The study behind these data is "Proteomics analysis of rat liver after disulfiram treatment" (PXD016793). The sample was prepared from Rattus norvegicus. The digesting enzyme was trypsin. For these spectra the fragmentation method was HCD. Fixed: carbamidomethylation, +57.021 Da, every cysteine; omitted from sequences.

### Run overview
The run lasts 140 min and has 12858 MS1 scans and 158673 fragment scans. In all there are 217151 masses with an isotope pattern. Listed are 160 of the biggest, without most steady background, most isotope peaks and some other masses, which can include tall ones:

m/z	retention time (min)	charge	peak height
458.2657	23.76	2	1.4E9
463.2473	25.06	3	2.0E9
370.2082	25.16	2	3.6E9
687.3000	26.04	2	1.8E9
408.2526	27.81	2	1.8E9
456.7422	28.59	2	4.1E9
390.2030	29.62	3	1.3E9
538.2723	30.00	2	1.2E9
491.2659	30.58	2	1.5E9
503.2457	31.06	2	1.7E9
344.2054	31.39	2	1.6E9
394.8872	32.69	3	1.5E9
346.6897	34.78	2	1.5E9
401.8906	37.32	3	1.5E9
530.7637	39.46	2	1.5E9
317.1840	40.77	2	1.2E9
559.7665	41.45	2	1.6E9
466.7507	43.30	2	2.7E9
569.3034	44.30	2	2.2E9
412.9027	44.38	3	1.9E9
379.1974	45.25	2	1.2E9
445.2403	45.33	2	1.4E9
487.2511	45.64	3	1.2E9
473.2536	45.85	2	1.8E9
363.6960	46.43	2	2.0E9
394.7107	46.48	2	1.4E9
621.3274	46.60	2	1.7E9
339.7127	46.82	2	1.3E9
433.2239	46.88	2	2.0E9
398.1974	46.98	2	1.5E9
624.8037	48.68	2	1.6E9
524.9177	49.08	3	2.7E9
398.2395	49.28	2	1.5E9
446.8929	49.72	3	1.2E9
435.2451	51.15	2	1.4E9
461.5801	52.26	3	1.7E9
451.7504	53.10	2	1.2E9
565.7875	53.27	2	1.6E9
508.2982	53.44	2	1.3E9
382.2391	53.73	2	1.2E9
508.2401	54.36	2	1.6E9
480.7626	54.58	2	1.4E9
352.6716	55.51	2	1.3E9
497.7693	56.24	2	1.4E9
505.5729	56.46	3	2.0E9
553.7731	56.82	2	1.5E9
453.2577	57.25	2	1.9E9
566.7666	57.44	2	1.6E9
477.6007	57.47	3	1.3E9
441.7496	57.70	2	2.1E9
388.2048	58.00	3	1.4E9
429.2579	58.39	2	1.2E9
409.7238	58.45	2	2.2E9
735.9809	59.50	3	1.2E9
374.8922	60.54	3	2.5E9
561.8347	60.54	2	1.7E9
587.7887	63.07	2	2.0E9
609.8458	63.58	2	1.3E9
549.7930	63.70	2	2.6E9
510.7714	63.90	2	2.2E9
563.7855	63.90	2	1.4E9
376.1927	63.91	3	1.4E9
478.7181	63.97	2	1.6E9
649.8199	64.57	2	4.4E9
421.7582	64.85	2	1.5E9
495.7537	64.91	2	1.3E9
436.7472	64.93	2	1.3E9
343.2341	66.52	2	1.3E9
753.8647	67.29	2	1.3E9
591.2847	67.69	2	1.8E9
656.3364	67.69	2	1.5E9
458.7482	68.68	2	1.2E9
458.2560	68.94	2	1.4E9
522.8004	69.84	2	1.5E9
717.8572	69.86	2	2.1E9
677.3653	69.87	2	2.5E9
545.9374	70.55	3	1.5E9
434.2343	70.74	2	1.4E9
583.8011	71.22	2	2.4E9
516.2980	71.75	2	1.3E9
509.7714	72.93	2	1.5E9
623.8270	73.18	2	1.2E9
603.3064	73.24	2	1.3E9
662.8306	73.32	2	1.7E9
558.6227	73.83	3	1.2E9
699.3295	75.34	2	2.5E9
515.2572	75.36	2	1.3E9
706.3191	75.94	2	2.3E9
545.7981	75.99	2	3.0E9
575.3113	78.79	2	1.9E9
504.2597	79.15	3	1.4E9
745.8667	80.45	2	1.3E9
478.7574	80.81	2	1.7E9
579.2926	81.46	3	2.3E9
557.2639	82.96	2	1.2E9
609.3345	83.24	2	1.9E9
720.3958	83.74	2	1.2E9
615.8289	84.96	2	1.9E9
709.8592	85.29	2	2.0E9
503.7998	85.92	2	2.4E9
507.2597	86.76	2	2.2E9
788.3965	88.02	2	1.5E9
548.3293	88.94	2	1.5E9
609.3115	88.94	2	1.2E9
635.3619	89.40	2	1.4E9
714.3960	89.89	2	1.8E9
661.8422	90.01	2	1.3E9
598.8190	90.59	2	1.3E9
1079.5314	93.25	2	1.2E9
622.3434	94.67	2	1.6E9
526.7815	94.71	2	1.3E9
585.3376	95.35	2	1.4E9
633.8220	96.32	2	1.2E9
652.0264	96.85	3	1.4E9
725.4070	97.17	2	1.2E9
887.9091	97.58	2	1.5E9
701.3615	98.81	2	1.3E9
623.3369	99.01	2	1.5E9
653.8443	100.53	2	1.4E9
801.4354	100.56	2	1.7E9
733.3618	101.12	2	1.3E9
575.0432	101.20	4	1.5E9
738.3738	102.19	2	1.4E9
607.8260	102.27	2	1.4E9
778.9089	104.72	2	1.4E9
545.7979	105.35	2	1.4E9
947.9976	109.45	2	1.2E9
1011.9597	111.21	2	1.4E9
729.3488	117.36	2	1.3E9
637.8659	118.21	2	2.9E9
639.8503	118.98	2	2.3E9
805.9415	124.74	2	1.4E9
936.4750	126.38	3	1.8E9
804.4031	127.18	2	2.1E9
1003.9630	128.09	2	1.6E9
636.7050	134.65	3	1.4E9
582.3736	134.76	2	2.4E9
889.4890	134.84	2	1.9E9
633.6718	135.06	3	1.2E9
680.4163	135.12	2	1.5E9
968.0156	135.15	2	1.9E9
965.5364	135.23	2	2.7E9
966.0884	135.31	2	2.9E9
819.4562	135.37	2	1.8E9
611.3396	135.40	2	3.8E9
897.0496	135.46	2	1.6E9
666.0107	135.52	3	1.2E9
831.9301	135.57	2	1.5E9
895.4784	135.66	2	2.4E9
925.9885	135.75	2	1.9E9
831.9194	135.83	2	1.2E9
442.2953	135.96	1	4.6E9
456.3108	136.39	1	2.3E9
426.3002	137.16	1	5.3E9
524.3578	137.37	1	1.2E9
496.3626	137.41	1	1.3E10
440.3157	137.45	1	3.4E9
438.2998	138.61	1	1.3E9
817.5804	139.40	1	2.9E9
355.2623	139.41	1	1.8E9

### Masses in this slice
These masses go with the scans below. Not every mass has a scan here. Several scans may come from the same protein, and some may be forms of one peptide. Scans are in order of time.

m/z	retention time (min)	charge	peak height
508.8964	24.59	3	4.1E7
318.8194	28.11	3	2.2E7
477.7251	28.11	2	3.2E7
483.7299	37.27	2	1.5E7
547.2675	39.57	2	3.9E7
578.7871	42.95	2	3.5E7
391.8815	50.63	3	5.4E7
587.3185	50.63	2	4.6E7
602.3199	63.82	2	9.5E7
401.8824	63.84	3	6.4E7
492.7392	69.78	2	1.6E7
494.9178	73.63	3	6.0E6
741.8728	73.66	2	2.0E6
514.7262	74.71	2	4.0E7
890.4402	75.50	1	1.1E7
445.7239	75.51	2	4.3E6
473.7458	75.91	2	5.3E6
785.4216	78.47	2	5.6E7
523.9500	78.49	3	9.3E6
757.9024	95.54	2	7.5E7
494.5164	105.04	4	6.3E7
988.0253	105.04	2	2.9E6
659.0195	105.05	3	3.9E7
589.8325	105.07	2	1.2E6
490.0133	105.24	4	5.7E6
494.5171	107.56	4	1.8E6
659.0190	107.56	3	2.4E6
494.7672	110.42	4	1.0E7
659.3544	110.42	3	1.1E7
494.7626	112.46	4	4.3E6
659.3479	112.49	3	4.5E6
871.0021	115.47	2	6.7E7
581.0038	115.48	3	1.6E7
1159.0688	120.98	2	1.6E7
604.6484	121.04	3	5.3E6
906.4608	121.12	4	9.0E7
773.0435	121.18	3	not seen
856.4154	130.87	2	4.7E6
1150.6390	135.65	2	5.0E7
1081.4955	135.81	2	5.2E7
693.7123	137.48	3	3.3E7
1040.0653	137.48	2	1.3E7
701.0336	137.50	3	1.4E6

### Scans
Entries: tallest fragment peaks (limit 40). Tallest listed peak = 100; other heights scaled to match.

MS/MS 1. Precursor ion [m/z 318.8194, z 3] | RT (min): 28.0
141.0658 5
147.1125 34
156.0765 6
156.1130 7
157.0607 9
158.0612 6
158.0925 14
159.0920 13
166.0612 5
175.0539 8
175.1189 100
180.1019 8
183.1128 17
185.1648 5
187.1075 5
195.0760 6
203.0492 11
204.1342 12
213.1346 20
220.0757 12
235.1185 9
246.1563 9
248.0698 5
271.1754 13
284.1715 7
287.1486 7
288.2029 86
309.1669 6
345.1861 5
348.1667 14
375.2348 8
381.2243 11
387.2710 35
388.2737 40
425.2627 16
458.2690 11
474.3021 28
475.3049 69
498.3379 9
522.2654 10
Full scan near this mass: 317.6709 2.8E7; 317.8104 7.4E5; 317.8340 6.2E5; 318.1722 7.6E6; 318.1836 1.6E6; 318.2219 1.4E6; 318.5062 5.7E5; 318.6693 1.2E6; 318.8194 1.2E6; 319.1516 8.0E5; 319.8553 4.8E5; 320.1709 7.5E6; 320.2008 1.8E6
Fragment matches: 147.1125: y1, 284.1715: y2, 381.2243: y3, 158.0925: a2, 159.0920: immonium W
Possible identities:
* ANWSDPHK (good)

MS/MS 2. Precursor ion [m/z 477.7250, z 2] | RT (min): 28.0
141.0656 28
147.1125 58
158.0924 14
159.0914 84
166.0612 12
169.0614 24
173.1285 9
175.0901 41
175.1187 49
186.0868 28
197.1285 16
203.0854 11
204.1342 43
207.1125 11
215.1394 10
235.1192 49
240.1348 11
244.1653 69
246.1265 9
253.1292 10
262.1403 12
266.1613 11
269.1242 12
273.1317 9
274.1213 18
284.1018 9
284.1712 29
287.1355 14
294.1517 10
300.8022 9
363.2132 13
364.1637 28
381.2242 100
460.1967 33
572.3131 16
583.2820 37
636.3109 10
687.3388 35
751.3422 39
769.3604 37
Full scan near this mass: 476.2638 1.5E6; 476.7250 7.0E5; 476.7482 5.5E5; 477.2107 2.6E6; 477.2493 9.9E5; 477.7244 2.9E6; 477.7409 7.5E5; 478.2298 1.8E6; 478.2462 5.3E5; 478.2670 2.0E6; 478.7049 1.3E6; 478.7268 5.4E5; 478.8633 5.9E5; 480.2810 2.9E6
Same neutral mass as scan 1, in a different charge state and at about the same time. Shared peaks include scan 1's y1, y2 and y3.
Fragment matches: 147.1125: y1, 284.1712: y2, 381.2242: y3, 583.2820: y5, 769.3604: y6, 186.0868: b2, 266.1613: y2-H2O, 363.2132: y3-H2O, 169.0614: b2-NH3, 158.0924: a2, 235.1192: PH internal, 159.0914: immonium W
Possible identities:
* ANWSDPHK (firm)

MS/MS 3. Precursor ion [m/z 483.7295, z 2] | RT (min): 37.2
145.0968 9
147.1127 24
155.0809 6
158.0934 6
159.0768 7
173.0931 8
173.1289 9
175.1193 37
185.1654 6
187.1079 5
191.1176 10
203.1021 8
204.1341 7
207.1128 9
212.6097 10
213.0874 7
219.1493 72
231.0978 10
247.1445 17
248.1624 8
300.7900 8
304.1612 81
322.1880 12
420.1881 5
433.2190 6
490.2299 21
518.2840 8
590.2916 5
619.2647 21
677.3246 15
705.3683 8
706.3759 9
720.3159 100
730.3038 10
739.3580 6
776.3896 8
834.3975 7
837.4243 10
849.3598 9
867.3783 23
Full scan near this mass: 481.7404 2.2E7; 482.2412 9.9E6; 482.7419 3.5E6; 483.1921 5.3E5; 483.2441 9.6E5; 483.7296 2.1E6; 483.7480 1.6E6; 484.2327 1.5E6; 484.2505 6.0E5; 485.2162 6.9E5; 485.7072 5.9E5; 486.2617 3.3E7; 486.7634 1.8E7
Fragment matches: 175.1193: y1, 304.1612: y2, 490.2299: y4, 619.2647: y5, 720.3159: y6, 867.3783: y7, 247.1445: b2, 158.0934: y1-NH3, 219.1493: a2, 203.1021: TE-CO internal, 213.0874: TE-H2O internal, 231.0978: TE internal
Possible identities:
* VFTEADER (firm)

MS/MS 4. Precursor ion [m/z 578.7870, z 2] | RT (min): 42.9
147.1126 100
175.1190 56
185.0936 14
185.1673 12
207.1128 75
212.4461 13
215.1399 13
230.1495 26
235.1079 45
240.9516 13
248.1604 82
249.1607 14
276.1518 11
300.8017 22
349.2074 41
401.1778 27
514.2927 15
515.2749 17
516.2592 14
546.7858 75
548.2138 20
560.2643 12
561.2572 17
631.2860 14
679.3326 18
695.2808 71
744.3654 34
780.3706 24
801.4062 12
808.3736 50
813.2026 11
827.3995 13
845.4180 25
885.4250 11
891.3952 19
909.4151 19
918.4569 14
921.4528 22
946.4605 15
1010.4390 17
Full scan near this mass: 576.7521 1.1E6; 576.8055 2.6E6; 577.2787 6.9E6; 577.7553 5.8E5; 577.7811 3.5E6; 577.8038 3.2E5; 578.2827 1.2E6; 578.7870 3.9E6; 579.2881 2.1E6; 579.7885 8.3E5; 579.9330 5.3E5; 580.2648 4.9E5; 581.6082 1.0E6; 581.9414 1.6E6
Fragment matches: 147.1126: y1, 248.1604: y2, 349.2074: y3, 401.1778: b3, 548.2138: b4, 695.2808: b5, 909.4151: b7, 230.1495: y2-H2O, 631.2860: b5-CH4SO, 744.3654: b6-CH4SO, 845.4180: b7-CH4SO, 891.3952: b7-H2O, 946.4605: b8-CH4SO, 546.7858: prec-CH4SO++, 215.1399: IT internal
Possible identities:
* REDM(+15.99)FITTK (firm)

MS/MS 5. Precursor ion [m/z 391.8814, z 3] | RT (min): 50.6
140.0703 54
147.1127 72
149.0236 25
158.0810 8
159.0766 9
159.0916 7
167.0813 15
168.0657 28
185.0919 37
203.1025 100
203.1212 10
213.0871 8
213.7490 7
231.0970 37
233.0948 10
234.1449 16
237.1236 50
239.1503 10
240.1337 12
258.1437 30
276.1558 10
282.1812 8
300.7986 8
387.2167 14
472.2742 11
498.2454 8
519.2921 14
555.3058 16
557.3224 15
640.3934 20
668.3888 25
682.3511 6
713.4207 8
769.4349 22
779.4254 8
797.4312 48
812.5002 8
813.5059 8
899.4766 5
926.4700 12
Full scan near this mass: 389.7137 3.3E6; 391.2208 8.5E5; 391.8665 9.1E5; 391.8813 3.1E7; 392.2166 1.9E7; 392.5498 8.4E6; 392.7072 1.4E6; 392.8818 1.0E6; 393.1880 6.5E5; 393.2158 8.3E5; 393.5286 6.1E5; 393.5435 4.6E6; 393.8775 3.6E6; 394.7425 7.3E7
Fragment matches: 147.1127: y1, 276.1558: y2, 557.3224: y5, 713.4207: y6, 812.5002: y7, 472.2742: y8++, 231.0970: b2, 258.1437: y2-H2O, 213.0871: b2-H2O, 203.1025: a2, 282.1812: PAL internal, 387.2167: MVR internal, 813.5059: y7 iso1
Possible identities:
* TEMVRPALEK (firm)

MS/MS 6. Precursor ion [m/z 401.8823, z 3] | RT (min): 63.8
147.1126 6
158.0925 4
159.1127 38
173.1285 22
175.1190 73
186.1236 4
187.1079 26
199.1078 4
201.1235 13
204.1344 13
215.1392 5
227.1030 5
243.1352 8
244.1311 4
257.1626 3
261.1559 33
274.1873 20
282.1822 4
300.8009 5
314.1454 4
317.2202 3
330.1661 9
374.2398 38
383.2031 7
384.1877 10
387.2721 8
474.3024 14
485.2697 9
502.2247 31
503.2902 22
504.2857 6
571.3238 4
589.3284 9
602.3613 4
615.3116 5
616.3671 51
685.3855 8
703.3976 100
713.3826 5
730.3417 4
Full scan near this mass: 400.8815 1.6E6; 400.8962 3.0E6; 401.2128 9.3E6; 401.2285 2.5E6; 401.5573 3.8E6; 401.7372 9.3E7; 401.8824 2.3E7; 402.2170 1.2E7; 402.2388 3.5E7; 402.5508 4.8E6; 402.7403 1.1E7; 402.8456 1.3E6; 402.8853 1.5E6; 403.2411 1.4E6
Fragment matches: 175.1190: y1, 274.1873: y2, 387.2721: y3, 474.3024: y4, 589.3284: y5, 502.2247: b4, 615.3116: b5, 730.3417: b6, 158.0925: y1-NH3, 257.1626: y2-NH3, 571.3238: y5-H2O, 685.3855: y6-NH3
Possible identities:
* TREDLDSLVR (firm)

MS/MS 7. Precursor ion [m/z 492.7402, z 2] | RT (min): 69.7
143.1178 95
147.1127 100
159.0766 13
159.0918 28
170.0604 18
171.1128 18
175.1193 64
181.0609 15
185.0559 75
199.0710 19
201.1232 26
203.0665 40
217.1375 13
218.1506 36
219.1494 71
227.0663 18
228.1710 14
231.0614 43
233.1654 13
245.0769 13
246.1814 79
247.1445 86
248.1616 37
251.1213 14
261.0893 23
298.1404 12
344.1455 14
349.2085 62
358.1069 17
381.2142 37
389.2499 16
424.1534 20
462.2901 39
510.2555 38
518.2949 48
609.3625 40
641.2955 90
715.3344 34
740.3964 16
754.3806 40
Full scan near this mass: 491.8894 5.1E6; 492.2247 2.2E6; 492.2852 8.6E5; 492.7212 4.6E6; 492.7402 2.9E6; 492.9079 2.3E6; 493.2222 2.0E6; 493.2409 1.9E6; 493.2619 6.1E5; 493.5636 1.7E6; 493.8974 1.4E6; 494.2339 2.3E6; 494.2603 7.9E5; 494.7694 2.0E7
Against scan 4, this peptide measures about 172.09 Da lighter. The peaks in common include scan 4's y1, y2 and y3.
Fragment matches: 147.1127: y1, 248.1616: y2, 349.2085: y3, 462.2901: y4, 609.3625: y5, 740.3964: y6, 245.0769: b2, 227.0663: b2-H2O, 358.1069: b3-H2O
Possible identities:
* EDMFITTK (firm)

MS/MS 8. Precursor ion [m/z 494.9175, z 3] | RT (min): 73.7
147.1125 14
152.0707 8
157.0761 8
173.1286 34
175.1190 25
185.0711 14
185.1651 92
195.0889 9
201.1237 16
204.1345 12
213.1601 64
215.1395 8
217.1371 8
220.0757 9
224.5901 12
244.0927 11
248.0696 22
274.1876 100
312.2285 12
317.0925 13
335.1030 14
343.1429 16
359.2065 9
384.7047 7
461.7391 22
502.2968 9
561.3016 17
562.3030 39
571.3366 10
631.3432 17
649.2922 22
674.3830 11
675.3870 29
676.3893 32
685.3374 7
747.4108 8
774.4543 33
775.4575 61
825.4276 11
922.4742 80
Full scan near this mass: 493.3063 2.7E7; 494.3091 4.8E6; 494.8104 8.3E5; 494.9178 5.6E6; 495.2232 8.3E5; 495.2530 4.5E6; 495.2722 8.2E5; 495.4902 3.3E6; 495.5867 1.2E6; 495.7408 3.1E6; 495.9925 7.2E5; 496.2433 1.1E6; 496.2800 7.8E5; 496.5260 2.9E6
Fragment matches: 175.1190: y1, 274.1876: y2, 502.2968: y4, 631.3432: y5, 384.7047: y6++, 825.4276: y7, 922.4742: y8, 461.7391: y8++, 685.3374: y12++, 201.1237: b2, 343.1429: b3-H2O, 173.1286: a2, 317.0925: SCS-H2O internal, 335.1030: SCS internal, 649.2922: PGHELD internal
Possible identities:
* LSCSLPGHELDVR (firm)

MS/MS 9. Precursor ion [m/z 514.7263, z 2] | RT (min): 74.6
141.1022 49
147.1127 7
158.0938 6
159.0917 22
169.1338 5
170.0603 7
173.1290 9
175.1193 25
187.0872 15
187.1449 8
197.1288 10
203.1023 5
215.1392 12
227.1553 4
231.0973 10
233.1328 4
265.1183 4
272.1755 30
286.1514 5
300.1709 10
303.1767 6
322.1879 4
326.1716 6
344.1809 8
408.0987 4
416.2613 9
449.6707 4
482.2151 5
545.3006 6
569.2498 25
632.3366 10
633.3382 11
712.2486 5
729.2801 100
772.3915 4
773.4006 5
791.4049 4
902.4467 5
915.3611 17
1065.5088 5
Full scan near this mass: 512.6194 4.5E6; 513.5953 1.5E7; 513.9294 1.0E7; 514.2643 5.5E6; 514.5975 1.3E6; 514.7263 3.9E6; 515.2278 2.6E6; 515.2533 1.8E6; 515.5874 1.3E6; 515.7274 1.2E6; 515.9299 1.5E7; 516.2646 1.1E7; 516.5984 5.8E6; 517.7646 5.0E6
Fragment matches: 175.1193: y1, 322.1879: y2, 482.2151: y3, 569.2498: y4, 729.2801: y5, 915.3611: y6, 300.1709: b2, 158.0938: y1-NH3, 712.2486: y5-NH3, 449.6707: y6-NH3++, 272.1755: a2, 408.0987: CSC internal, 159.0917: immonium W
Possible identities:
* LWCSCFR (firm)
Looks chimeric with: ITEIYEGTSEIQR, charge 3, m/z 513.60; its peaks: 215.1392: b2, 303.1767: y2, 344.1809: b3, 416.2613: y3, 545.3006: y4, 632.3366: y5

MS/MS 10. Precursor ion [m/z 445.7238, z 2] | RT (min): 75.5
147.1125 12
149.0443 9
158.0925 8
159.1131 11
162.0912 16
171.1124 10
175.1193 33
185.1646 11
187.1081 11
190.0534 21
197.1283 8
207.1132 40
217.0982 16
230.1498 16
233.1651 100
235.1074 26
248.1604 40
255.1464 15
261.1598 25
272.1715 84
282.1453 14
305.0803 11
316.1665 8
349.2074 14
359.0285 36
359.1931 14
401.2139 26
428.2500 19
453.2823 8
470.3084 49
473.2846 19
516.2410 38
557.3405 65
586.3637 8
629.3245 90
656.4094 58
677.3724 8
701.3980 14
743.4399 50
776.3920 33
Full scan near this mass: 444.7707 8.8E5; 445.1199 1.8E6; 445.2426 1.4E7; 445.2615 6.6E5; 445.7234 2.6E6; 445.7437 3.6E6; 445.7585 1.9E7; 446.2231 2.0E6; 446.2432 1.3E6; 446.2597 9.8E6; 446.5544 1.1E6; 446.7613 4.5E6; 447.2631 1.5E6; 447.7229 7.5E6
Fragment matches: 175.1193: y1, 473.2846: y5, 586.3637: y6, 701.3980: y7, 190.0534: b1, 305.0803: b2, 158.0925: y1-NH3
Possible identities:
* (+42.01)-M(+15.99)DLGLAGR (good)
Looks chimeric with: FSVSPVVR, charge 2, m/z 445.76; its peaks: 235.1074: b2, 470.3084: y4, 557.3405: y5, 656.4094: y6, 743.4399: y7

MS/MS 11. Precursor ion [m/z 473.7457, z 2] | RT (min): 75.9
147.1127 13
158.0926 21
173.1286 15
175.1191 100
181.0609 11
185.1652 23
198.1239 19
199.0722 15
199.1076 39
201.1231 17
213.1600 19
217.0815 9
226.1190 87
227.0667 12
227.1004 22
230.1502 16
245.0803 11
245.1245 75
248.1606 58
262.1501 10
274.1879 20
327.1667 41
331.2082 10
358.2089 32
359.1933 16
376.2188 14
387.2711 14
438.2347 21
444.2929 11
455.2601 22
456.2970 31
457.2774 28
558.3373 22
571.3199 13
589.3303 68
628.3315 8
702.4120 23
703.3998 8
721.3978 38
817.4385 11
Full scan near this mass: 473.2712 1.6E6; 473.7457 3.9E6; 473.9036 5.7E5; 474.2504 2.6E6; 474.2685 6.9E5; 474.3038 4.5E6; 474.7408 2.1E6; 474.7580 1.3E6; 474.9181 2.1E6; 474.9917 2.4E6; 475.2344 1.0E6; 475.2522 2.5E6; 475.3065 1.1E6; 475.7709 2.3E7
Relative to scan 6, this peptide measures about 257.15 Da lighter. Recurring here: that scan's y1, y2, y3 and y5. Shifted by that mass: scan 6's b4 to 245.0803 (b2 here).
Fragment matches: 175.1191: y1, 274.1879: y2, 387.2711: y3, 589.3303: y5, 702.4120: y6, 817.4385: y7, 245.0803: b2, 158.0926: y1-NH3, 456.2970: y4-H2O, 457.2774: y4-NH3, 571.3199: y5-H2O, 227.0667: b2-H2O, 217.0815: a2
Possible identities:
* EDLDSLVR (firm)

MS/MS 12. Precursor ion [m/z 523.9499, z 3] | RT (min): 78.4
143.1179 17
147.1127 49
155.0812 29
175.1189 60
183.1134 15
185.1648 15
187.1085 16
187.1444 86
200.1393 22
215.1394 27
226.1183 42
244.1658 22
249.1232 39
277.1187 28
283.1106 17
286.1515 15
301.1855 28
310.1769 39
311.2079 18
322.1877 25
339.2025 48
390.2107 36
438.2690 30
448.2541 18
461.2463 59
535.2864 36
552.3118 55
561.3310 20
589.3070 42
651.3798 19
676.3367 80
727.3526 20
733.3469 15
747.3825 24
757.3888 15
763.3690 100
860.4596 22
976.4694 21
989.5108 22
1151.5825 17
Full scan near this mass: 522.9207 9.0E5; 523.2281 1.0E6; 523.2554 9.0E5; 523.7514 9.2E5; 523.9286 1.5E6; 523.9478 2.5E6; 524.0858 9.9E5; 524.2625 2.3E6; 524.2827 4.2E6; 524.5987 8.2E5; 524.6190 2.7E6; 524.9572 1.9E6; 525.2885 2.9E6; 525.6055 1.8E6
Fragment matches: 175.1189: y1, 390.2107: y3, 461.2463: y4, 589.3070: y5, 676.3367: y6, 763.3690: y7, 286.1515: y2-NH3, 226.1183: PGA internal, 339.2025: PGAI internal, 438.2690: PGAIV internal, 552.3118: PGAIVN internal
Possible identities:
* GVPGAIVNVSSQASQR (good)

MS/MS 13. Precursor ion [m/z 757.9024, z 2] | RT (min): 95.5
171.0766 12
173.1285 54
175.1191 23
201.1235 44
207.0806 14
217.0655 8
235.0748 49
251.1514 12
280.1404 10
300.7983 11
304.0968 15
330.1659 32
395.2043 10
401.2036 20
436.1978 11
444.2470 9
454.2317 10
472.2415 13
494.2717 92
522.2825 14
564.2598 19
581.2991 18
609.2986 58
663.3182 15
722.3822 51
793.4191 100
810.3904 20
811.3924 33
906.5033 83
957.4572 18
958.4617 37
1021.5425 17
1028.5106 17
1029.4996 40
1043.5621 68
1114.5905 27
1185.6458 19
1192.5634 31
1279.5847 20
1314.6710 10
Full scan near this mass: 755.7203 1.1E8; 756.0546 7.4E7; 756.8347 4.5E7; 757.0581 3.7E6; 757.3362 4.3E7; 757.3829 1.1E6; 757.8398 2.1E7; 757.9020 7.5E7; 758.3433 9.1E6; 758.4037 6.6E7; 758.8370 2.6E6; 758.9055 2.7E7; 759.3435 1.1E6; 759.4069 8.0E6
Fragment matches: 175.1191: y1, 395.2043: y3, 494.2717: y4, 1043.5621: y9, 522.2825: y9++, 1114.5905: y10, 1185.6458: y11, 1314.6710: y12, 201.1235: b2, 330.1659: b3, 401.2036: b4, 472.2415: b5, 609.2986: b6, 722.3822: b7, 793.4191: b8, 906.5033: b9, 1021.5425: b10, 454.2317: b5-H2O, 173.1285: a2, 444.2470: a5, 251.1514: HL internal, 280.1404: AAH internal
Possible identities:
* SLEAAHLAIDVGYR (firm)
Looks chimeric with: M(+15.99)SSYAFFVQTCR, charge 2, m/z 756.83; its peaks: 235.0748: b2, 436.1978: y3, 564.2598: y4, 810.3904: y6, 957.4572: y7

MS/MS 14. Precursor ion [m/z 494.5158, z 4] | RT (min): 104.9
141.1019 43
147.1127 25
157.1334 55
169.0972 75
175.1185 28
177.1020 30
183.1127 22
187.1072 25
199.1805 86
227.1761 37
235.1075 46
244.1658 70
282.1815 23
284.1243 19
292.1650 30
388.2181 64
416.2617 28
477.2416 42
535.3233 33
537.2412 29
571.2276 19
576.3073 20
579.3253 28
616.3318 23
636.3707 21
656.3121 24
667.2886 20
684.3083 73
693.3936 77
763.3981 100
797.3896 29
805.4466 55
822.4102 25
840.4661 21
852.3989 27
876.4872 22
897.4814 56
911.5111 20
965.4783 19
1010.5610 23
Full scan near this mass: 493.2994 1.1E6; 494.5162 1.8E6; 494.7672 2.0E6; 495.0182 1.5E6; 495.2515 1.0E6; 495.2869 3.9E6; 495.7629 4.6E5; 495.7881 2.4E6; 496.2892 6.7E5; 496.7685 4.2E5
Fragment matches: 147.1127: y1, 244.1658: y2, 535.3233: y4, 636.3707: y5, 693.3936: y6, 840.4661: y7, 897.4814: y8, 1010.5610: y9, 537.2412: b5, 684.3083: b6, 797.3896: b7, 965.4783: b9, 667.2886: b6-NH3, 656.3121: a6, 282.1815: IPA internal
Possible identities:
* LNDGHFIPALGFGTYKPK (firm)

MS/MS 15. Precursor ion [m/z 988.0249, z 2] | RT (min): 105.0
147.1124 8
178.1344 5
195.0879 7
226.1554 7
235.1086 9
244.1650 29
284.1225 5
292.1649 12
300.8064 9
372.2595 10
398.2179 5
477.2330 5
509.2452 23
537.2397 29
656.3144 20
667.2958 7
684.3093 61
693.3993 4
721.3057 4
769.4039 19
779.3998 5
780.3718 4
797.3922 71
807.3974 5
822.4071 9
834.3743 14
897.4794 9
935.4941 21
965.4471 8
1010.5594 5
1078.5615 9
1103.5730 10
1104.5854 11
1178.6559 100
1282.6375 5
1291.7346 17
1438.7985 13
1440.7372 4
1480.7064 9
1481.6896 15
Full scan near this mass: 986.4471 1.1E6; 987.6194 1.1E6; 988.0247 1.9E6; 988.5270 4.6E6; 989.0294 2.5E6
Same neutral mass as scan 14, at another charge and at about the same time. The peaks in common include that scan's b5, b6, b7, y1, y2, y6, y8 and y9.
Fragment matches: 147.1124: y1, 244.1650: y2, 372.2595: y3, 693.3993: y6, 897.4794: y8, 1010.5594: y9, 1178.6559: y11, 1291.7346: y12, 1438.7985: y13, 537.2397: b5, 684.3093: b6, 797.3922: b7, 1078.5615: b10, 1282.6375: b12, 1440.7372: b14, 226.1554: y2-H2O, 780.3718: b7-NH3, 509.2452: a5, 656.3144: a6, 195.0879: GH internal, 292.1649: YK internal, 398.2179: HFI internal
Possible identities:
* LNDGHFIPALGFGTYKPK (firm)

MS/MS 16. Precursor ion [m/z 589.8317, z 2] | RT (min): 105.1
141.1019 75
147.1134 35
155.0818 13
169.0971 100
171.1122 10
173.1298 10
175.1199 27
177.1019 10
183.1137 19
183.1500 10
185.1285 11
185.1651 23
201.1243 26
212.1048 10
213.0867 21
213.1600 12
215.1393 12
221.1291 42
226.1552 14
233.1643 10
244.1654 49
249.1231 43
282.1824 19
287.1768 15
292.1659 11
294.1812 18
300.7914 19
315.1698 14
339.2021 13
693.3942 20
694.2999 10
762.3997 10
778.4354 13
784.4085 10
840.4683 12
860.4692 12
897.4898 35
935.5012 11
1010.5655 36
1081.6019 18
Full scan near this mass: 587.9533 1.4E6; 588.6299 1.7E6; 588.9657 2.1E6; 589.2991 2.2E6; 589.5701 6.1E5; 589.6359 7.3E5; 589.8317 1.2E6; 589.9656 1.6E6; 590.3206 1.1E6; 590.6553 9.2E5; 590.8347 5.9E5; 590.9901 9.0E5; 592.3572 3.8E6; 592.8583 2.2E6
Relative to scan 14, this peptide measures about 796.39 Da lighter. The two peak together, so the shorter may have broken off the longer in the ion source. The peaks in common include that scan's y1, y2, y6, y7, y8 and y9. Moved by the same mass: that scan's b9 to 169.0971 (b2 here).
Fragment matches: 147.1134: y1, 244.1654: y2, 693.3942: y6, 840.4683: y7, 897.4898: y8, 1010.5655: y9, 1081.6019: y10, 169.0971: b2, 282.1824: b3, 339.2021: b4, 935.5012: b9, 226.1552: y2-H2O, 141.1019: a2, 171.1122: LG internal, 185.1285: AL internal, 292.1659: YK internal
Possible identities:
* PALGFGTYKPK (firm)

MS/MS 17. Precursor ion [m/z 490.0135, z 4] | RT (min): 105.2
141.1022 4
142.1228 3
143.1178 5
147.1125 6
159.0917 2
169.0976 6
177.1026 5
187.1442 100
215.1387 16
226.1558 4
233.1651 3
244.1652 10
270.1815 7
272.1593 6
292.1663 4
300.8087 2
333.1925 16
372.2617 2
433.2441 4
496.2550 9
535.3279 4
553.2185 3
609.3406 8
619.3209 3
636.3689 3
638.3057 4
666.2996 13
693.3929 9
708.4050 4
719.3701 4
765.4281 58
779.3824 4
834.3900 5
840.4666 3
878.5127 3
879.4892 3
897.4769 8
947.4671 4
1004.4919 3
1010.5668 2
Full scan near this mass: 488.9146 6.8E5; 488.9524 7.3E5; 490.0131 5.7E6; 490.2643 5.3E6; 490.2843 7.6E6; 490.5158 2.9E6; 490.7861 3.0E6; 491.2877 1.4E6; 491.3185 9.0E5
Relative to scan 14, the neutral mass is about 18.01 Da lighter. Recurring here: that scan's y1, y2, y4, y5, y6, y7, y8 and y9. Moved by the same mass: that scan's b6 to 666.2996, b7 to 779.3824, b9 to 947.4671.
Fragment matches: 147.1125: y1, 244.1652: y2, 372.2617: y3, 535.3279: y4, 636.3689: y5, 693.3929: y6, 840.4666: y7, 897.4769: y8, 1010.5668: y9, 666.2996: b6, 779.3824: b7, 947.4671: b9, 226.1558: y2-H2O, 638.3057: a6
Possible identities:
* LND(-18.01)GHFIPALGFGTYKPK (fair)

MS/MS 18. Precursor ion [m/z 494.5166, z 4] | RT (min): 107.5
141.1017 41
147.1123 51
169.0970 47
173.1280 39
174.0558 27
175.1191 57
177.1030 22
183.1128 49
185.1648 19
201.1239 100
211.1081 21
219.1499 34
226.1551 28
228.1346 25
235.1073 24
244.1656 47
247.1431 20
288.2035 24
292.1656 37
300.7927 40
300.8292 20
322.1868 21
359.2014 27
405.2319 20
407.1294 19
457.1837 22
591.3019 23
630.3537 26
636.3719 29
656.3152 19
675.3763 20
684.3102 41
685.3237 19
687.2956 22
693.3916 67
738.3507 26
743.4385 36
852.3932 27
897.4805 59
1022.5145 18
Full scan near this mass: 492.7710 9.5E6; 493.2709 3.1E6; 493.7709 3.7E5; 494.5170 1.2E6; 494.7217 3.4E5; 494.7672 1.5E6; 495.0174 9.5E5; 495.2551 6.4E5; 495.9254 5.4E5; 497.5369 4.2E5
The same neutral mass as scan 15, in a different charge state, but 2 min later. Shared peaks include that scan's b6, y1, y2, y6 and y8.
Fragment matches: 147.1123: y1, 244.1656: y2, 636.3719: y5, 693.3916: y6, 897.4805: y8, 228.1346: b2, 684.3102: b6, 226.1551: y2-H2O, 675.3763: y6-H2O, 211.1081: b2-NH3, 656.3152: a6, 457.1837: DGHF internal
Possible identities:
* LNDGHFIPALGFGTYKPK (good)

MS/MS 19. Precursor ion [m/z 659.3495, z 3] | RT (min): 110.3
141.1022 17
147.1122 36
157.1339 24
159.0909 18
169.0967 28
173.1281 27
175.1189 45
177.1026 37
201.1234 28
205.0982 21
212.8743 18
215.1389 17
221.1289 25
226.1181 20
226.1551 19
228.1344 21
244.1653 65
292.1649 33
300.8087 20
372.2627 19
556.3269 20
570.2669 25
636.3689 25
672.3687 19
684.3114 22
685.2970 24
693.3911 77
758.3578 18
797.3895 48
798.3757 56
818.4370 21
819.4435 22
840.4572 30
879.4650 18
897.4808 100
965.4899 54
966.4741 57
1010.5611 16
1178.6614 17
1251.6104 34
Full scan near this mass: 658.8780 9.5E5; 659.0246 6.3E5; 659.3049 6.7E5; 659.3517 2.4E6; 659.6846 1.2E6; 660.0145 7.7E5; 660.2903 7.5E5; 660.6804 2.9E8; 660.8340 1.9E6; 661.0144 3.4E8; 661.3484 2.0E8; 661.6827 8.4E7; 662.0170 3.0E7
Fragment matches: 147.1122: y1, 244.1653: y2, 372.2627: y3, 636.3689: y5, 693.3911: y6, 840.4572: y7, 897.4808: y8, 1010.5611: y9, 1178.6614: y11, 228.1344: b2, 684.3114: b6, 797.3895: b7, 965.4899: b9, 226.1551: y2-H2O, 879.4650: y8-H2O, 141.1022: PA-CO internal, 169.0967: PA internal, 177.1026: GF-CO internal, 205.0982: GF internal, 292.1649: YK internal
Possible identities:
* LNDGHFIPALGFGTYKPK at M+1 (tentative)
* LN(+0.98)DGHFIPALGFGTYKPK (speculative)
The extra dalton could be deamidation or an isotope peak.

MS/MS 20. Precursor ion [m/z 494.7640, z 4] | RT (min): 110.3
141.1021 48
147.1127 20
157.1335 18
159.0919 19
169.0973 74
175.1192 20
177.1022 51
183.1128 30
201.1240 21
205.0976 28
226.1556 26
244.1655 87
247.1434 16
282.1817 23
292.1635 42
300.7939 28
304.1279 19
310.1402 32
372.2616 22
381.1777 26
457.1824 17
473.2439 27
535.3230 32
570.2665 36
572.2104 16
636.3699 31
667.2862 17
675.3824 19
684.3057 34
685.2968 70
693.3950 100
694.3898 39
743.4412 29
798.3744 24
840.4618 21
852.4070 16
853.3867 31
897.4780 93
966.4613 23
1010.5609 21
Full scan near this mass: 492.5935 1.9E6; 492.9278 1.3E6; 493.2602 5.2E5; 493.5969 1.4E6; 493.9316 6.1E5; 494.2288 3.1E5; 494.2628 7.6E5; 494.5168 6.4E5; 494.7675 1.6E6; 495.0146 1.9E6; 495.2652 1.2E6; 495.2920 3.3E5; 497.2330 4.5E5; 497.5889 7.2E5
Compared with scan 18, this peptide measures about 0.99 Da heavier. Shared peaks include that scan's y1, y2, y5, y6 and y8. Moved by the same mass: scan 18's b6 to 685.2968.
Fragment matches: 147.1127: y1, 244.1655: y2, 372.2616: y3, 535.3230: y4, 636.3699: y5, 693.3950: y6, 840.4618: y7, 897.4780: y8, 1010.5609: y9, 685.2968: b6, 798.3744: b7, 966.4613: b9, 226.1556: y2-H2O, 675.3824: y6-H2O, 667.2862: b6-H2O, 201.1240: a2, 141.1021: PA-CO internal, 169.0973: PA internal, 177.1022: GF-CO internal, 205.0976: GF internal, 282.1817: IPA internal, 292.1635: YK internal, 457.1824: DGHF internal
Possible identities:
* LN(+0.98)DGHFIPALGFGTYKPK (good)

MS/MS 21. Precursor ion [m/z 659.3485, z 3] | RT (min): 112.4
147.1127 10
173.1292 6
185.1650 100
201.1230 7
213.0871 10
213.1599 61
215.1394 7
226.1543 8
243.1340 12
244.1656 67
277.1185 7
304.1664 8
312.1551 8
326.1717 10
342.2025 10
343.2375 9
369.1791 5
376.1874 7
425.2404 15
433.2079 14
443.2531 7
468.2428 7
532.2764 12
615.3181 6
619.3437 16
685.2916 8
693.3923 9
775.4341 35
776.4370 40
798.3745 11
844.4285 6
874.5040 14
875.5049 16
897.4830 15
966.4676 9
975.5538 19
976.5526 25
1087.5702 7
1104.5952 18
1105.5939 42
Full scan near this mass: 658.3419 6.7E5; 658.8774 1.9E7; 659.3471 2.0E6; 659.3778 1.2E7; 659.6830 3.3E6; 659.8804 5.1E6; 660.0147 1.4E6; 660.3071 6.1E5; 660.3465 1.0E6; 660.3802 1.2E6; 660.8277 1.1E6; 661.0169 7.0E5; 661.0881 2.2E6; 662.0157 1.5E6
Same neutral mass as scan 20, at another charge, but 2 min later. Shared peaks include that scan's b6, b7, b9, y1, y2, y6 and y8.
Fragment matches: 147.1127: y1, 244.1656: y2, 693.3923: y6, 897.4830: y8, 685.2916: b6, 798.3745: b7, 966.4676: b9, 226.1543: y2-H2O, 619.3437: y5-NH3, 201.1230: a2
Possible identities:
* LN(+0.98)DGHFIPALGFGTYKPK (good)

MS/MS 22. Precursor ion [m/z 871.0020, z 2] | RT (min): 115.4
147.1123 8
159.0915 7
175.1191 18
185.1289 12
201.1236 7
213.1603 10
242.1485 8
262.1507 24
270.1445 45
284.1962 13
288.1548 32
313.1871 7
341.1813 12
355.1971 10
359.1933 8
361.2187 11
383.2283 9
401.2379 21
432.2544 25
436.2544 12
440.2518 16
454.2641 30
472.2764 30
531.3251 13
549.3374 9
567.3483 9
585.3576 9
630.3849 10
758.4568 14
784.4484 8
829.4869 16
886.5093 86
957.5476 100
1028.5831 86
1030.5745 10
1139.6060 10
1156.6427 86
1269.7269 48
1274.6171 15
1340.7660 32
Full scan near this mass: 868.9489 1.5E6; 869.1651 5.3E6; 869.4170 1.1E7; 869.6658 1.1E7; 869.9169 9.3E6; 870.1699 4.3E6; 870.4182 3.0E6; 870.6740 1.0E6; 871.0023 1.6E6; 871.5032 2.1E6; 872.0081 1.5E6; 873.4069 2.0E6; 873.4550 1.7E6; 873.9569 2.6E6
Fragment matches: 175.1191: y1, 262.1507: y2, 361.2187: y3, 432.2544: y4, 531.3251: y5, 758.4568: y7, 829.4869: y8, 886.5093: y9, 957.5476: y10, 1028.5831: y11, 1156.6427: y12, 1269.7269: y13, 1340.7660: y14, 288.1548: b3, 401.2379: b4, 472.2764: b5, 585.3576: b6, 784.4484: b8, 1139.6060: y12-NH3, 270.1445: b3-H2O, 383.2283: b4-H2O, 454.2641: b5-H2O, 567.3483: b6-H2O, 185.1289: LA internal, 201.1236: TV internal, 213.1603: VL internal, 242.1485: LQ internal, 284.1962: VLA internal, 313.1871: ALQ internal
Possible identities:
* STVLALQAAGAQVVAVSR (firm)

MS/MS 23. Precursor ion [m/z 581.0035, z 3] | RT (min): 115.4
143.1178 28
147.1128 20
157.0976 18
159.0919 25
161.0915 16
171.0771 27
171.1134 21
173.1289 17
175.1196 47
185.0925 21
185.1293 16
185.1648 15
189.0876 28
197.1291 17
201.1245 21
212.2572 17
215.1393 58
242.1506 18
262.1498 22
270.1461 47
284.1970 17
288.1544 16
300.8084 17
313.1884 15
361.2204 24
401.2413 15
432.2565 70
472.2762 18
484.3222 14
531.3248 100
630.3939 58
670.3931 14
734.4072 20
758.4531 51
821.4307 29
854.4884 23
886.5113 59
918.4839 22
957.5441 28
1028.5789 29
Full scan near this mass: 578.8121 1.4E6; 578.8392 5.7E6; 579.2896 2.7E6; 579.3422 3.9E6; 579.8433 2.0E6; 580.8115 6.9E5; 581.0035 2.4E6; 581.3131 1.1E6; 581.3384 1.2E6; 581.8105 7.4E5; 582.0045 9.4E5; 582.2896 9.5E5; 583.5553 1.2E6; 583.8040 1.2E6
The same neutral mass as scan 22, in a different charge state and at about the same time. The peaks in common include scan 22's y2, y3, y4, y5, y7, y9, y10 and y11.
Fragment matches: 175.1196: y1, 262.1498: y2, 361.2204: y3, 432.2565: y4, 531.3248: y5, 630.3939: y6, 758.4531: y7, 886.5113: y9, 957.5441: y10, 1028.5789: y11, 189.0876: b2, 288.1544: b3, 401.2413: b4, 472.2762: b5, 171.0771: b2-H2O, 270.1461: b3-H2O, 161.0915: a2, 143.1178: VA-CO internal, 171.1134: VA internal, 173.1289: TV-CO internal, 185.1293: LA internal, 201.1245: TV internal, 242.1506: LQ internal, 284.1970: VLA internal, 313.1884: ALQ internal
Possible identities:
* STVLALQAAGAQVVAVSR (firm)

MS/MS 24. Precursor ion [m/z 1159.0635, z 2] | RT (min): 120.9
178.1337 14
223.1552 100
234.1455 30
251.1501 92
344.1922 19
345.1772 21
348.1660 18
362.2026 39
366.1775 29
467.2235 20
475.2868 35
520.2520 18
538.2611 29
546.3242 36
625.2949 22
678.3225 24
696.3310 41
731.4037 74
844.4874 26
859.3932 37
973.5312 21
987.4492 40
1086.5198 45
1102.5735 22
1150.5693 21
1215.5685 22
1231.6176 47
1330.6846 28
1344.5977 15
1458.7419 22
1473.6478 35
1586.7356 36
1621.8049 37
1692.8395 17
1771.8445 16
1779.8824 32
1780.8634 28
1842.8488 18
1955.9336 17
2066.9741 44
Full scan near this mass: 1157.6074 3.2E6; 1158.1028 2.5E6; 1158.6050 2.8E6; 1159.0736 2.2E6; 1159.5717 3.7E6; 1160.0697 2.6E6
Fragment matches: 234.1455: y2, 362.2026: y3, 475.2868: y4, 546.3242: y5, 731.4037: y7, 844.4874: y8, 973.5312: y9, 1102.5735: y10, 1231.6176: y11, 1330.6846: y12, 1458.7419: y13, 1621.8049: y14, 1692.8395: y15, 1779.8824: y16, 2066.9741: y19, 251.1501: b2, 366.1775: b3, 467.2235: b4, 538.2611: b5, 625.2949: b6, 696.3310: b7, 859.3932: b8, 987.4492: b9, 1086.5198: b10, 1215.5685: b11, 1344.5977: b12, 1473.6478: b13, 1586.7356: b14, 1842.8488: b17, 1955.9336: b18, 344.1922: y3-H2O, 345.1772: y3-NH3, 348.1660: b3-H2O, 520.2520: b5-H2O, 678.3225: b7-H2O, 223.1552: a2
Possible identities:
* HIDTASAYQVEEEIGQAIQSK (good)

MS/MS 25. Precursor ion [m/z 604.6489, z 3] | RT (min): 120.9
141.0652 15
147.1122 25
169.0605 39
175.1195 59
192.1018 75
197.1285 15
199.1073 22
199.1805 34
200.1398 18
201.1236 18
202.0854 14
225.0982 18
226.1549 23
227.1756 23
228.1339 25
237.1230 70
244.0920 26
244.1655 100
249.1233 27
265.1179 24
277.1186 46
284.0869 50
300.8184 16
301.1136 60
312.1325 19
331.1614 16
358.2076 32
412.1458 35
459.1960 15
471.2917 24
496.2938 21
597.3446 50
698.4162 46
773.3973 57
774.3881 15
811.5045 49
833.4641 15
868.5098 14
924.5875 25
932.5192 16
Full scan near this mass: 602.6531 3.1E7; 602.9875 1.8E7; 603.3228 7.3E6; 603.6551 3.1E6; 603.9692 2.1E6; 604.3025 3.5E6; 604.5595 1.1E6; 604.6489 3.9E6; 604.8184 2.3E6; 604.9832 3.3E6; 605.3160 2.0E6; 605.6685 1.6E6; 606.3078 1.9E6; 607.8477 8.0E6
Fragment matches: 147.1122: y1, 244.1655: y2, 358.2076: y3, 471.2917: y4, 698.4162: y6, 811.5045: y7, 924.5875: y8, 226.1549: y2-H2O, 169.0605: b2-H2O, 284.0869: b3-H2O, 412.1458: b4-H2O, 301.1136: GDQ internal, 312.1325: SSH internal, 459.1960: FSSH internal
Possible identities:
* EGDQFSSHLINLLNPK (good)

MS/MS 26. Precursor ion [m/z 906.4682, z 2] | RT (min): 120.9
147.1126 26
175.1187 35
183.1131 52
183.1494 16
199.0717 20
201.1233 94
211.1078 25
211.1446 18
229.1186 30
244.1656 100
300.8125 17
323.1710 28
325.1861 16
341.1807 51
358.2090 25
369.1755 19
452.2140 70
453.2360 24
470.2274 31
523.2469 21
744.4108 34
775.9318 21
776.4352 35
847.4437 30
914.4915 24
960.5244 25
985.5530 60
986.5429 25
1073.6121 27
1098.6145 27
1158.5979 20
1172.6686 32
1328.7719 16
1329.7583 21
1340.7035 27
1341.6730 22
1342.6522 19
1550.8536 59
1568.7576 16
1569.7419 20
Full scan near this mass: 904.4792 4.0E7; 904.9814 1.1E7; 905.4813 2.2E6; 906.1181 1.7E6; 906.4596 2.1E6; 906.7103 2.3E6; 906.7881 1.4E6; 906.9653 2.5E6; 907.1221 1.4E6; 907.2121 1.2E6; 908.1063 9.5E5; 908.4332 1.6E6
Same neutral mass as scan 25, in a different charge state and at about the same time. The peaks in common include that scan's y1, y2 and y3.
Fragment matches: 147.1126: y1, 244.1656: y2, 358.2090: y3, 1568.7576: b14, 341.1807: y3-NH3
Possible identities:
* EGDQFSSHLINLLNPK (tentative)

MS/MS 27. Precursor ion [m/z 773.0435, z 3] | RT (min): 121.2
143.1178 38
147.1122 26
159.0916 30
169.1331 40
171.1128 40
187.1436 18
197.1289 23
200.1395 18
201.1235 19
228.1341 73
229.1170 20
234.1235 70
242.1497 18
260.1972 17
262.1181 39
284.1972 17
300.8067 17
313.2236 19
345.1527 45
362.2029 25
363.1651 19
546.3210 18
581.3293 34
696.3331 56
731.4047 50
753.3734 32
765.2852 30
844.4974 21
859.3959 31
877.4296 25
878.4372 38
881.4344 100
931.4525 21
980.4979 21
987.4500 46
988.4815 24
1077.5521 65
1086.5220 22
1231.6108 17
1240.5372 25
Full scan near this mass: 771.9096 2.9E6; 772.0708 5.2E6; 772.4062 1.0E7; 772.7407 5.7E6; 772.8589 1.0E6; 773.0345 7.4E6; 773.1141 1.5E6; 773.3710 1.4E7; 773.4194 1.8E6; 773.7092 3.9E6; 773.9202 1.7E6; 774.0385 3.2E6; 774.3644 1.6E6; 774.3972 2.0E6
Same neutral mass as scan 24, at another charge and at about the same time. Recurring here: scan 24's b8, b9, b10, y3, y5, y7, y8 and y11.
Fragment matches: 147.1122: y1, 362.2029: y3, 546.3210: y5, 731.4047: y7, 844.4974: y8, 1231.6108: y11, 696.3331: b7, 859.3959: b8, 987.4500: b9, 1086.5220: b10, 881.4344: y16-H2O++, 363.1651: AYQ internal
Possible identities:
* HIDTASAYQVEEEIGQAIQSK (good)

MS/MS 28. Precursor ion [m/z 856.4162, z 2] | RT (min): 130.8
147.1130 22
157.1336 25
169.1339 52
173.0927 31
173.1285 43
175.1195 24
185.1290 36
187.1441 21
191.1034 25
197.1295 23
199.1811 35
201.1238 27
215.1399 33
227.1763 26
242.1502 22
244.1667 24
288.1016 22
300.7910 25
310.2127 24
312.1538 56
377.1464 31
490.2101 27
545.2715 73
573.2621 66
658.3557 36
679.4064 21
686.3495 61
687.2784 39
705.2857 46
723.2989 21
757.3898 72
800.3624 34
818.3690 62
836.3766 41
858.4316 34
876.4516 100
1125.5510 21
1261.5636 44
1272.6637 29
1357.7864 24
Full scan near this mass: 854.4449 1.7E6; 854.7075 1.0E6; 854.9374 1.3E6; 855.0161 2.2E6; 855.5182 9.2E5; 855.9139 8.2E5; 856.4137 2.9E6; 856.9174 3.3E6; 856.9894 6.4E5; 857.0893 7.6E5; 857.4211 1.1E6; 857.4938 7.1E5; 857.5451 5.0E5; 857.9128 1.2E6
Fragment matches: 191.1034: y2, 876.4516: y9, 723.2989: b8, 836.3766: b9, 1261.5636: b14, 173.0927: y2-H2O, 858.4316: y9-H2O, 288.1016: b3-H2O, 705.2857: b8-H2O, 818.3690: b9-H2O, 310.2127: LPV internal, 312.1538: PVD internal, 377.1464: DGGF internal
Possible identities:
* SSMTTGSALPVDGGFLAT (tentative)

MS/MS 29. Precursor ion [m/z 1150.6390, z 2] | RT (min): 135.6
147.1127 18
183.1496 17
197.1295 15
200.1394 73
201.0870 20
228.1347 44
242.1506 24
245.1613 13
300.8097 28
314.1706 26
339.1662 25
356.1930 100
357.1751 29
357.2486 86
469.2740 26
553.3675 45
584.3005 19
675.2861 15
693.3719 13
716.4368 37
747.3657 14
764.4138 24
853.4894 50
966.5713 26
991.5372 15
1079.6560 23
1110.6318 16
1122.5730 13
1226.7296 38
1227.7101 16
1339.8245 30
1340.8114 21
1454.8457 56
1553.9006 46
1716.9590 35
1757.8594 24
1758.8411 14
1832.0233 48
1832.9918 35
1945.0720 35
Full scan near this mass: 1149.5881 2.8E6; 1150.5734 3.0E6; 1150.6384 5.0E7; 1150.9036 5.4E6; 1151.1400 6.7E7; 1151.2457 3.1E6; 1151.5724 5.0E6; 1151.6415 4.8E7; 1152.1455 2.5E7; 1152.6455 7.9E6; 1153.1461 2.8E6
Fragment matches: 147.1127: y1, 357.2486: y3, 553.3675: y5, 716.4368: y6, 853.4894: y7, 966.5713: y8, 1079.6560: y9, 1226.7296: y10, 1339.8245: y11, 1454.8457: y12, 1553.9006: y13, 1716.9590: y14, 1832.0233: y15, 1945.0720: y16, 228.1347: b2, 356.1930: b3, 469.2740: b4, 584.3005: b5, 747.3657: b6, 339.1662: b3-NH3, 200.1394: a2, 197.1295: PV internal, 242.1506: LQ internal, 357.1751: QLD internal
Possible identities:
* NLQLDYVDLFLIHYPVPIK (firm)

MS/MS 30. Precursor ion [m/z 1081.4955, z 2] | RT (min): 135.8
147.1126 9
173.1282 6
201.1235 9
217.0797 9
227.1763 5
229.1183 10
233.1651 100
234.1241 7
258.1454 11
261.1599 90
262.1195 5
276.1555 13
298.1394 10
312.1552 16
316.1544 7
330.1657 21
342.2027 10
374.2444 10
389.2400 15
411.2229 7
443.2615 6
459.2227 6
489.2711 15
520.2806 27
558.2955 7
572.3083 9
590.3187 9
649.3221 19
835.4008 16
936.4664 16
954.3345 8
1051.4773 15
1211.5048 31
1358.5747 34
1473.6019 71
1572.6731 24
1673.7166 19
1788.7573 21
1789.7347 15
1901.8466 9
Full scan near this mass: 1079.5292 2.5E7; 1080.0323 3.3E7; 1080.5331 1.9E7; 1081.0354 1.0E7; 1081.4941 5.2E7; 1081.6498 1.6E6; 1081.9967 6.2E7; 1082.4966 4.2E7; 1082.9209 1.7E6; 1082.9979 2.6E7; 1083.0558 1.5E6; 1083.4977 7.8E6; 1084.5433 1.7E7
Fragment matches: 147.1126: y1, 276.1555: y2, 389.2400: y3, 520.2806: y4, 649.3221: y5, 835.4008: y6, 1051.4773: y8, 1211.5048: y9, 1358.5747: y10, 1473.6019: y11, 1572.6731: y12, 1673.7166: y13, 1788.7573: y14, 1901.8466: y15, 261.1599: b2, 374.2444: b3, 489.2711: b4, 590.3187: b5, 258.1454: y2-H2O, 572.3083: b5-H2O, 233.1651: a2, 173.1282: TV-CO internal, 201.1235: TV internal, 227.1763: LL internal, 229.1183: LD internal, 312.1552: LDT-H2O internal, 330.1657: LDT internal, 342.2027: LLD internal
Possible identities:
* FLLDTVDFCDTWEMLEK (firm)

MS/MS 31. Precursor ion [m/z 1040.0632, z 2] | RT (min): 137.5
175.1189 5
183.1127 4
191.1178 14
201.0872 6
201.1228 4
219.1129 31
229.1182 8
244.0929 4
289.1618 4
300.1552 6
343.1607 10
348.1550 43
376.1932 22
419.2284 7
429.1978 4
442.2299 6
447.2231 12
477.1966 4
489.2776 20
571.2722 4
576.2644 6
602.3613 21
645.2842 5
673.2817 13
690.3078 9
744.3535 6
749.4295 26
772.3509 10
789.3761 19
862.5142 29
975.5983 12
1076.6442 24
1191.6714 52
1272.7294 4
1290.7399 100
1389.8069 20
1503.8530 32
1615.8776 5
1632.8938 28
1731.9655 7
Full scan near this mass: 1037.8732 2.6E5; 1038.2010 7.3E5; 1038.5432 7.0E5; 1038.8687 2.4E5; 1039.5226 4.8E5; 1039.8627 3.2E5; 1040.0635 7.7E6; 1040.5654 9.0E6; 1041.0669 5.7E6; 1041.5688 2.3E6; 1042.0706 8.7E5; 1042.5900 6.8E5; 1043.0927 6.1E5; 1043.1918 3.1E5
Fragment matches: 175.1189: y1, 289.1618: y2, 376.1932: y3, 489.2776: y4, 602.3613: y5, 749.4295: y6, 862.5142: y7, 975.5983: y8, 1076.6442: y9, 1191.6714: y10, 1290.7399: y11, 1389.8069: y12, 1503.8530: y13, 1632.8938: y14, 1731.9655: y15, 219.1129: b2, 348.1550: b3, 447.2231: b4, 576.2644: b5, 690.3078: b6, 789.3761: b7, 1272.7294: y11-H2O, 1615.8776: y14-NH3, 673.2817: b6-NH3, 772.3509: b7-NH3, 191.1178: a2, 419.2284: a4, 183.1127: LS-H2O internal, 201.0872: AE internal, 201.1228: LS internal, 229.1182: EV internal, 244.0929: EN internal, 300.1552: AEV internal, 343.1607: VEN internal, 429.1978: AEVE internal, 442.2299: VENV internal
Possible identities:
* FAEVENVVDTILFLLSNR (firm)

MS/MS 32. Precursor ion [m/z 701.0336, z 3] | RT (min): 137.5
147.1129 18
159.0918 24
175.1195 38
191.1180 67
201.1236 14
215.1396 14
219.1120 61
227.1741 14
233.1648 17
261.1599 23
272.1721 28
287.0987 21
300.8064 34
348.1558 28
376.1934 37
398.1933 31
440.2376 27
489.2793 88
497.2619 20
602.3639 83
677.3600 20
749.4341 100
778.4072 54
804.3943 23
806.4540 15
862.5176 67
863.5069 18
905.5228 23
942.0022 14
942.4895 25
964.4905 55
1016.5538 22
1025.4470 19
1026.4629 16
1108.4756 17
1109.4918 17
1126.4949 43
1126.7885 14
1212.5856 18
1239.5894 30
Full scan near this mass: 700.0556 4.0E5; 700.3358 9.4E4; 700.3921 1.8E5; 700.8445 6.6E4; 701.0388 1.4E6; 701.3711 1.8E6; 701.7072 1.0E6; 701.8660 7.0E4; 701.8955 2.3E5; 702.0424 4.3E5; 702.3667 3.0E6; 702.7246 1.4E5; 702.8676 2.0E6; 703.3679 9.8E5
Compared with scan 31, this peptide measures about 21.97 Da heavier. The peaks in common include that scan's b2, b3, y1, y3, y4, y5, y6 and y7.
Fragment matches: 175.1195: y1, 376.1934: y3, 489.2793: y4, 602.3639: y5, 749.4341: y6, 862.5176: y7, 942.0022: y16++, 219.1120: b2, 348.1558: b3, 1025.4470: b9, 1126.4949: b10, 1239.5894: b11, 1109.4918: b10-NH3, 191.1180: a2, 201.1236: LS internal, 215.1396: TI internal, 227.1741: IL internal, 233.1648: LF-CO internal, 261.1599: LF internal
Possible identities:
* FAEVENVVDTILFLLSNR with a sodium ion in place of a proton (+21.982 Da) (unlocalised) (good)

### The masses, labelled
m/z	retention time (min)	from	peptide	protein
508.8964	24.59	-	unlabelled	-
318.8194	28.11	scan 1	ANWSDPHK	Dcxr
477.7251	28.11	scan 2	ANWSDPHK	Dcxr
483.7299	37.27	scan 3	VFTEADER	Plaa
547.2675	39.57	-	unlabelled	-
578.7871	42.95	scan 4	REDM(+15.99)FITTK	TBER1-S
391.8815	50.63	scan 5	TEMVRPALEK	TBER1-S
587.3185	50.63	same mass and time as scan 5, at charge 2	TEMVRPALEK	TBER1-S
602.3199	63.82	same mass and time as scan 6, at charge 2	TREDLDSLVR	Dcxr
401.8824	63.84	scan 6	TREDLDSLVR	Dcxr
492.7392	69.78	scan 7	EDMFITTK	TBER1-S
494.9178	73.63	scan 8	LSCSLPGHELDVR	Plaa
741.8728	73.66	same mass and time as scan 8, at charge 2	LSCSLPGHELDVR	Plaa
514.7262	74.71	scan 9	LWCSCFR	TBER1-S
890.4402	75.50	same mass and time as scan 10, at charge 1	(+42.01)-M(+15.99)DLGLAGR	Dcxr
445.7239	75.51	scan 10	(+42.01)-M(+15.99)DLGLAGR	Dcxr
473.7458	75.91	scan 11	EDLDSLVR	Dcxr
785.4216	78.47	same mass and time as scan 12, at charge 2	GVPGAIVNVSSQASQR	Dcxr
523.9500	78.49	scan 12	GVPGAIVNVSSQASQR	Dcxr
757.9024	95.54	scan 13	SLEAAHLAIDVGYR	TBER1-S
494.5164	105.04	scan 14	LNDGHFIPALGFGTYKPK	TBER1-S
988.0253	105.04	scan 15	LNDGHFIPALGFGTYKPK	TBER1-S
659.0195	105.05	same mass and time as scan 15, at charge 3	LNDGHFIPALGFGTYKPK	TBER1-S
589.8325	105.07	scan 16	PALGFGTYKPK	TBER1-S
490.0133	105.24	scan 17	LND(-18.01)GHFIPALGFGTYKPK (uncertain)	TBER1-S, if the peptide is right
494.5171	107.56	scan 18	LNDGHFIPALGFGTYKPK	TBER1-S
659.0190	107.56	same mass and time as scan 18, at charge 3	LNDGHFIPALGFGTYKPK	TBER1-S
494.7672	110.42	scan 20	LN(+0.98)DGHFIPALGFGTYKPK	TBER1-S
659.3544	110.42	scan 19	LNDGHFIPALGFGTYKPK at M+1 (only a guess)	TBER1-S, if the peptide is right
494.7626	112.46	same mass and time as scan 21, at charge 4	LN(+0.98)DGHFIPALGFGTYKPK	TBER1-S
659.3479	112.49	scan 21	LN(+0.98)DGHFIPALGFGTYKPK	TBER1-S
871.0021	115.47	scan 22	STVLALQAAGAQVVAVSR	Dcxr
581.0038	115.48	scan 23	STVLALQAAGAQVVAVSR	Dcxr
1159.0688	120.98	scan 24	HIDTASAYQVEEEIGQAIQSK	TBER1-S
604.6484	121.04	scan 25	EGDQFSSHLINLLNPK	Plaa
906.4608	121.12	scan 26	EGDQFSSHLINLLNPK (uncertain)	Plaa, if the peptide is right
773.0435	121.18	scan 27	HIDTASAYQVEEEIGQAIQSK	TBER1-S
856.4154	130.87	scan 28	SSMTTGSALPVDGGFLAT (uncertain)	Dcxr, if the peptide is right
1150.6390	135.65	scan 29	NLQLDYVDLFLIHYPVPIK	TBER1-S
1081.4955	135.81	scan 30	FLLDTVDFCDTWEMLEK	TBER1-S
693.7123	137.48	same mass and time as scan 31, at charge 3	FAEVENVVDTILFLLSNR	Dcxr
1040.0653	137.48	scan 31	FAEVENVVDTILFLLSNR	Dcxr
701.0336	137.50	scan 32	FAEVENVVDTILFLLSNR plus a sodium ion in place of a proton (+21.982 Da), site not determined	Dcxr

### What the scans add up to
- Scans 1, 2, 6, 10, 11, 12, 22, 23, 31 and 32: 7 peptides of L-xylulose reductase (Dcxr, Q920P0). These scans cover residues 1-8, 22-49, 126-141, 189-196 and 209-226 of its 244 residues. Scan 28 may belong here too.
- Scans 3, 8 and 25: 3 peptides of Phospholipase A-2-activating protein (Plaa, P54319). These scans cover residues 10-22, 296-303 and 635-650 of its 795 residues. Scan 26 may belong here too.
- Scans 4, 5, 7, 9, 13, 14, 15, 16, 18, 20, 21, 24, 27, 29 and 30: 10 peptides of Truncated form of 17beta-hydroxysteroid dehydrogenase (TBER1-S, Q2MHD8). These scans cover residues 10-27, 34-68, 76-101, 105-123 and 137-153 of its 303 residues. Scans 17 and 19 may belong here too.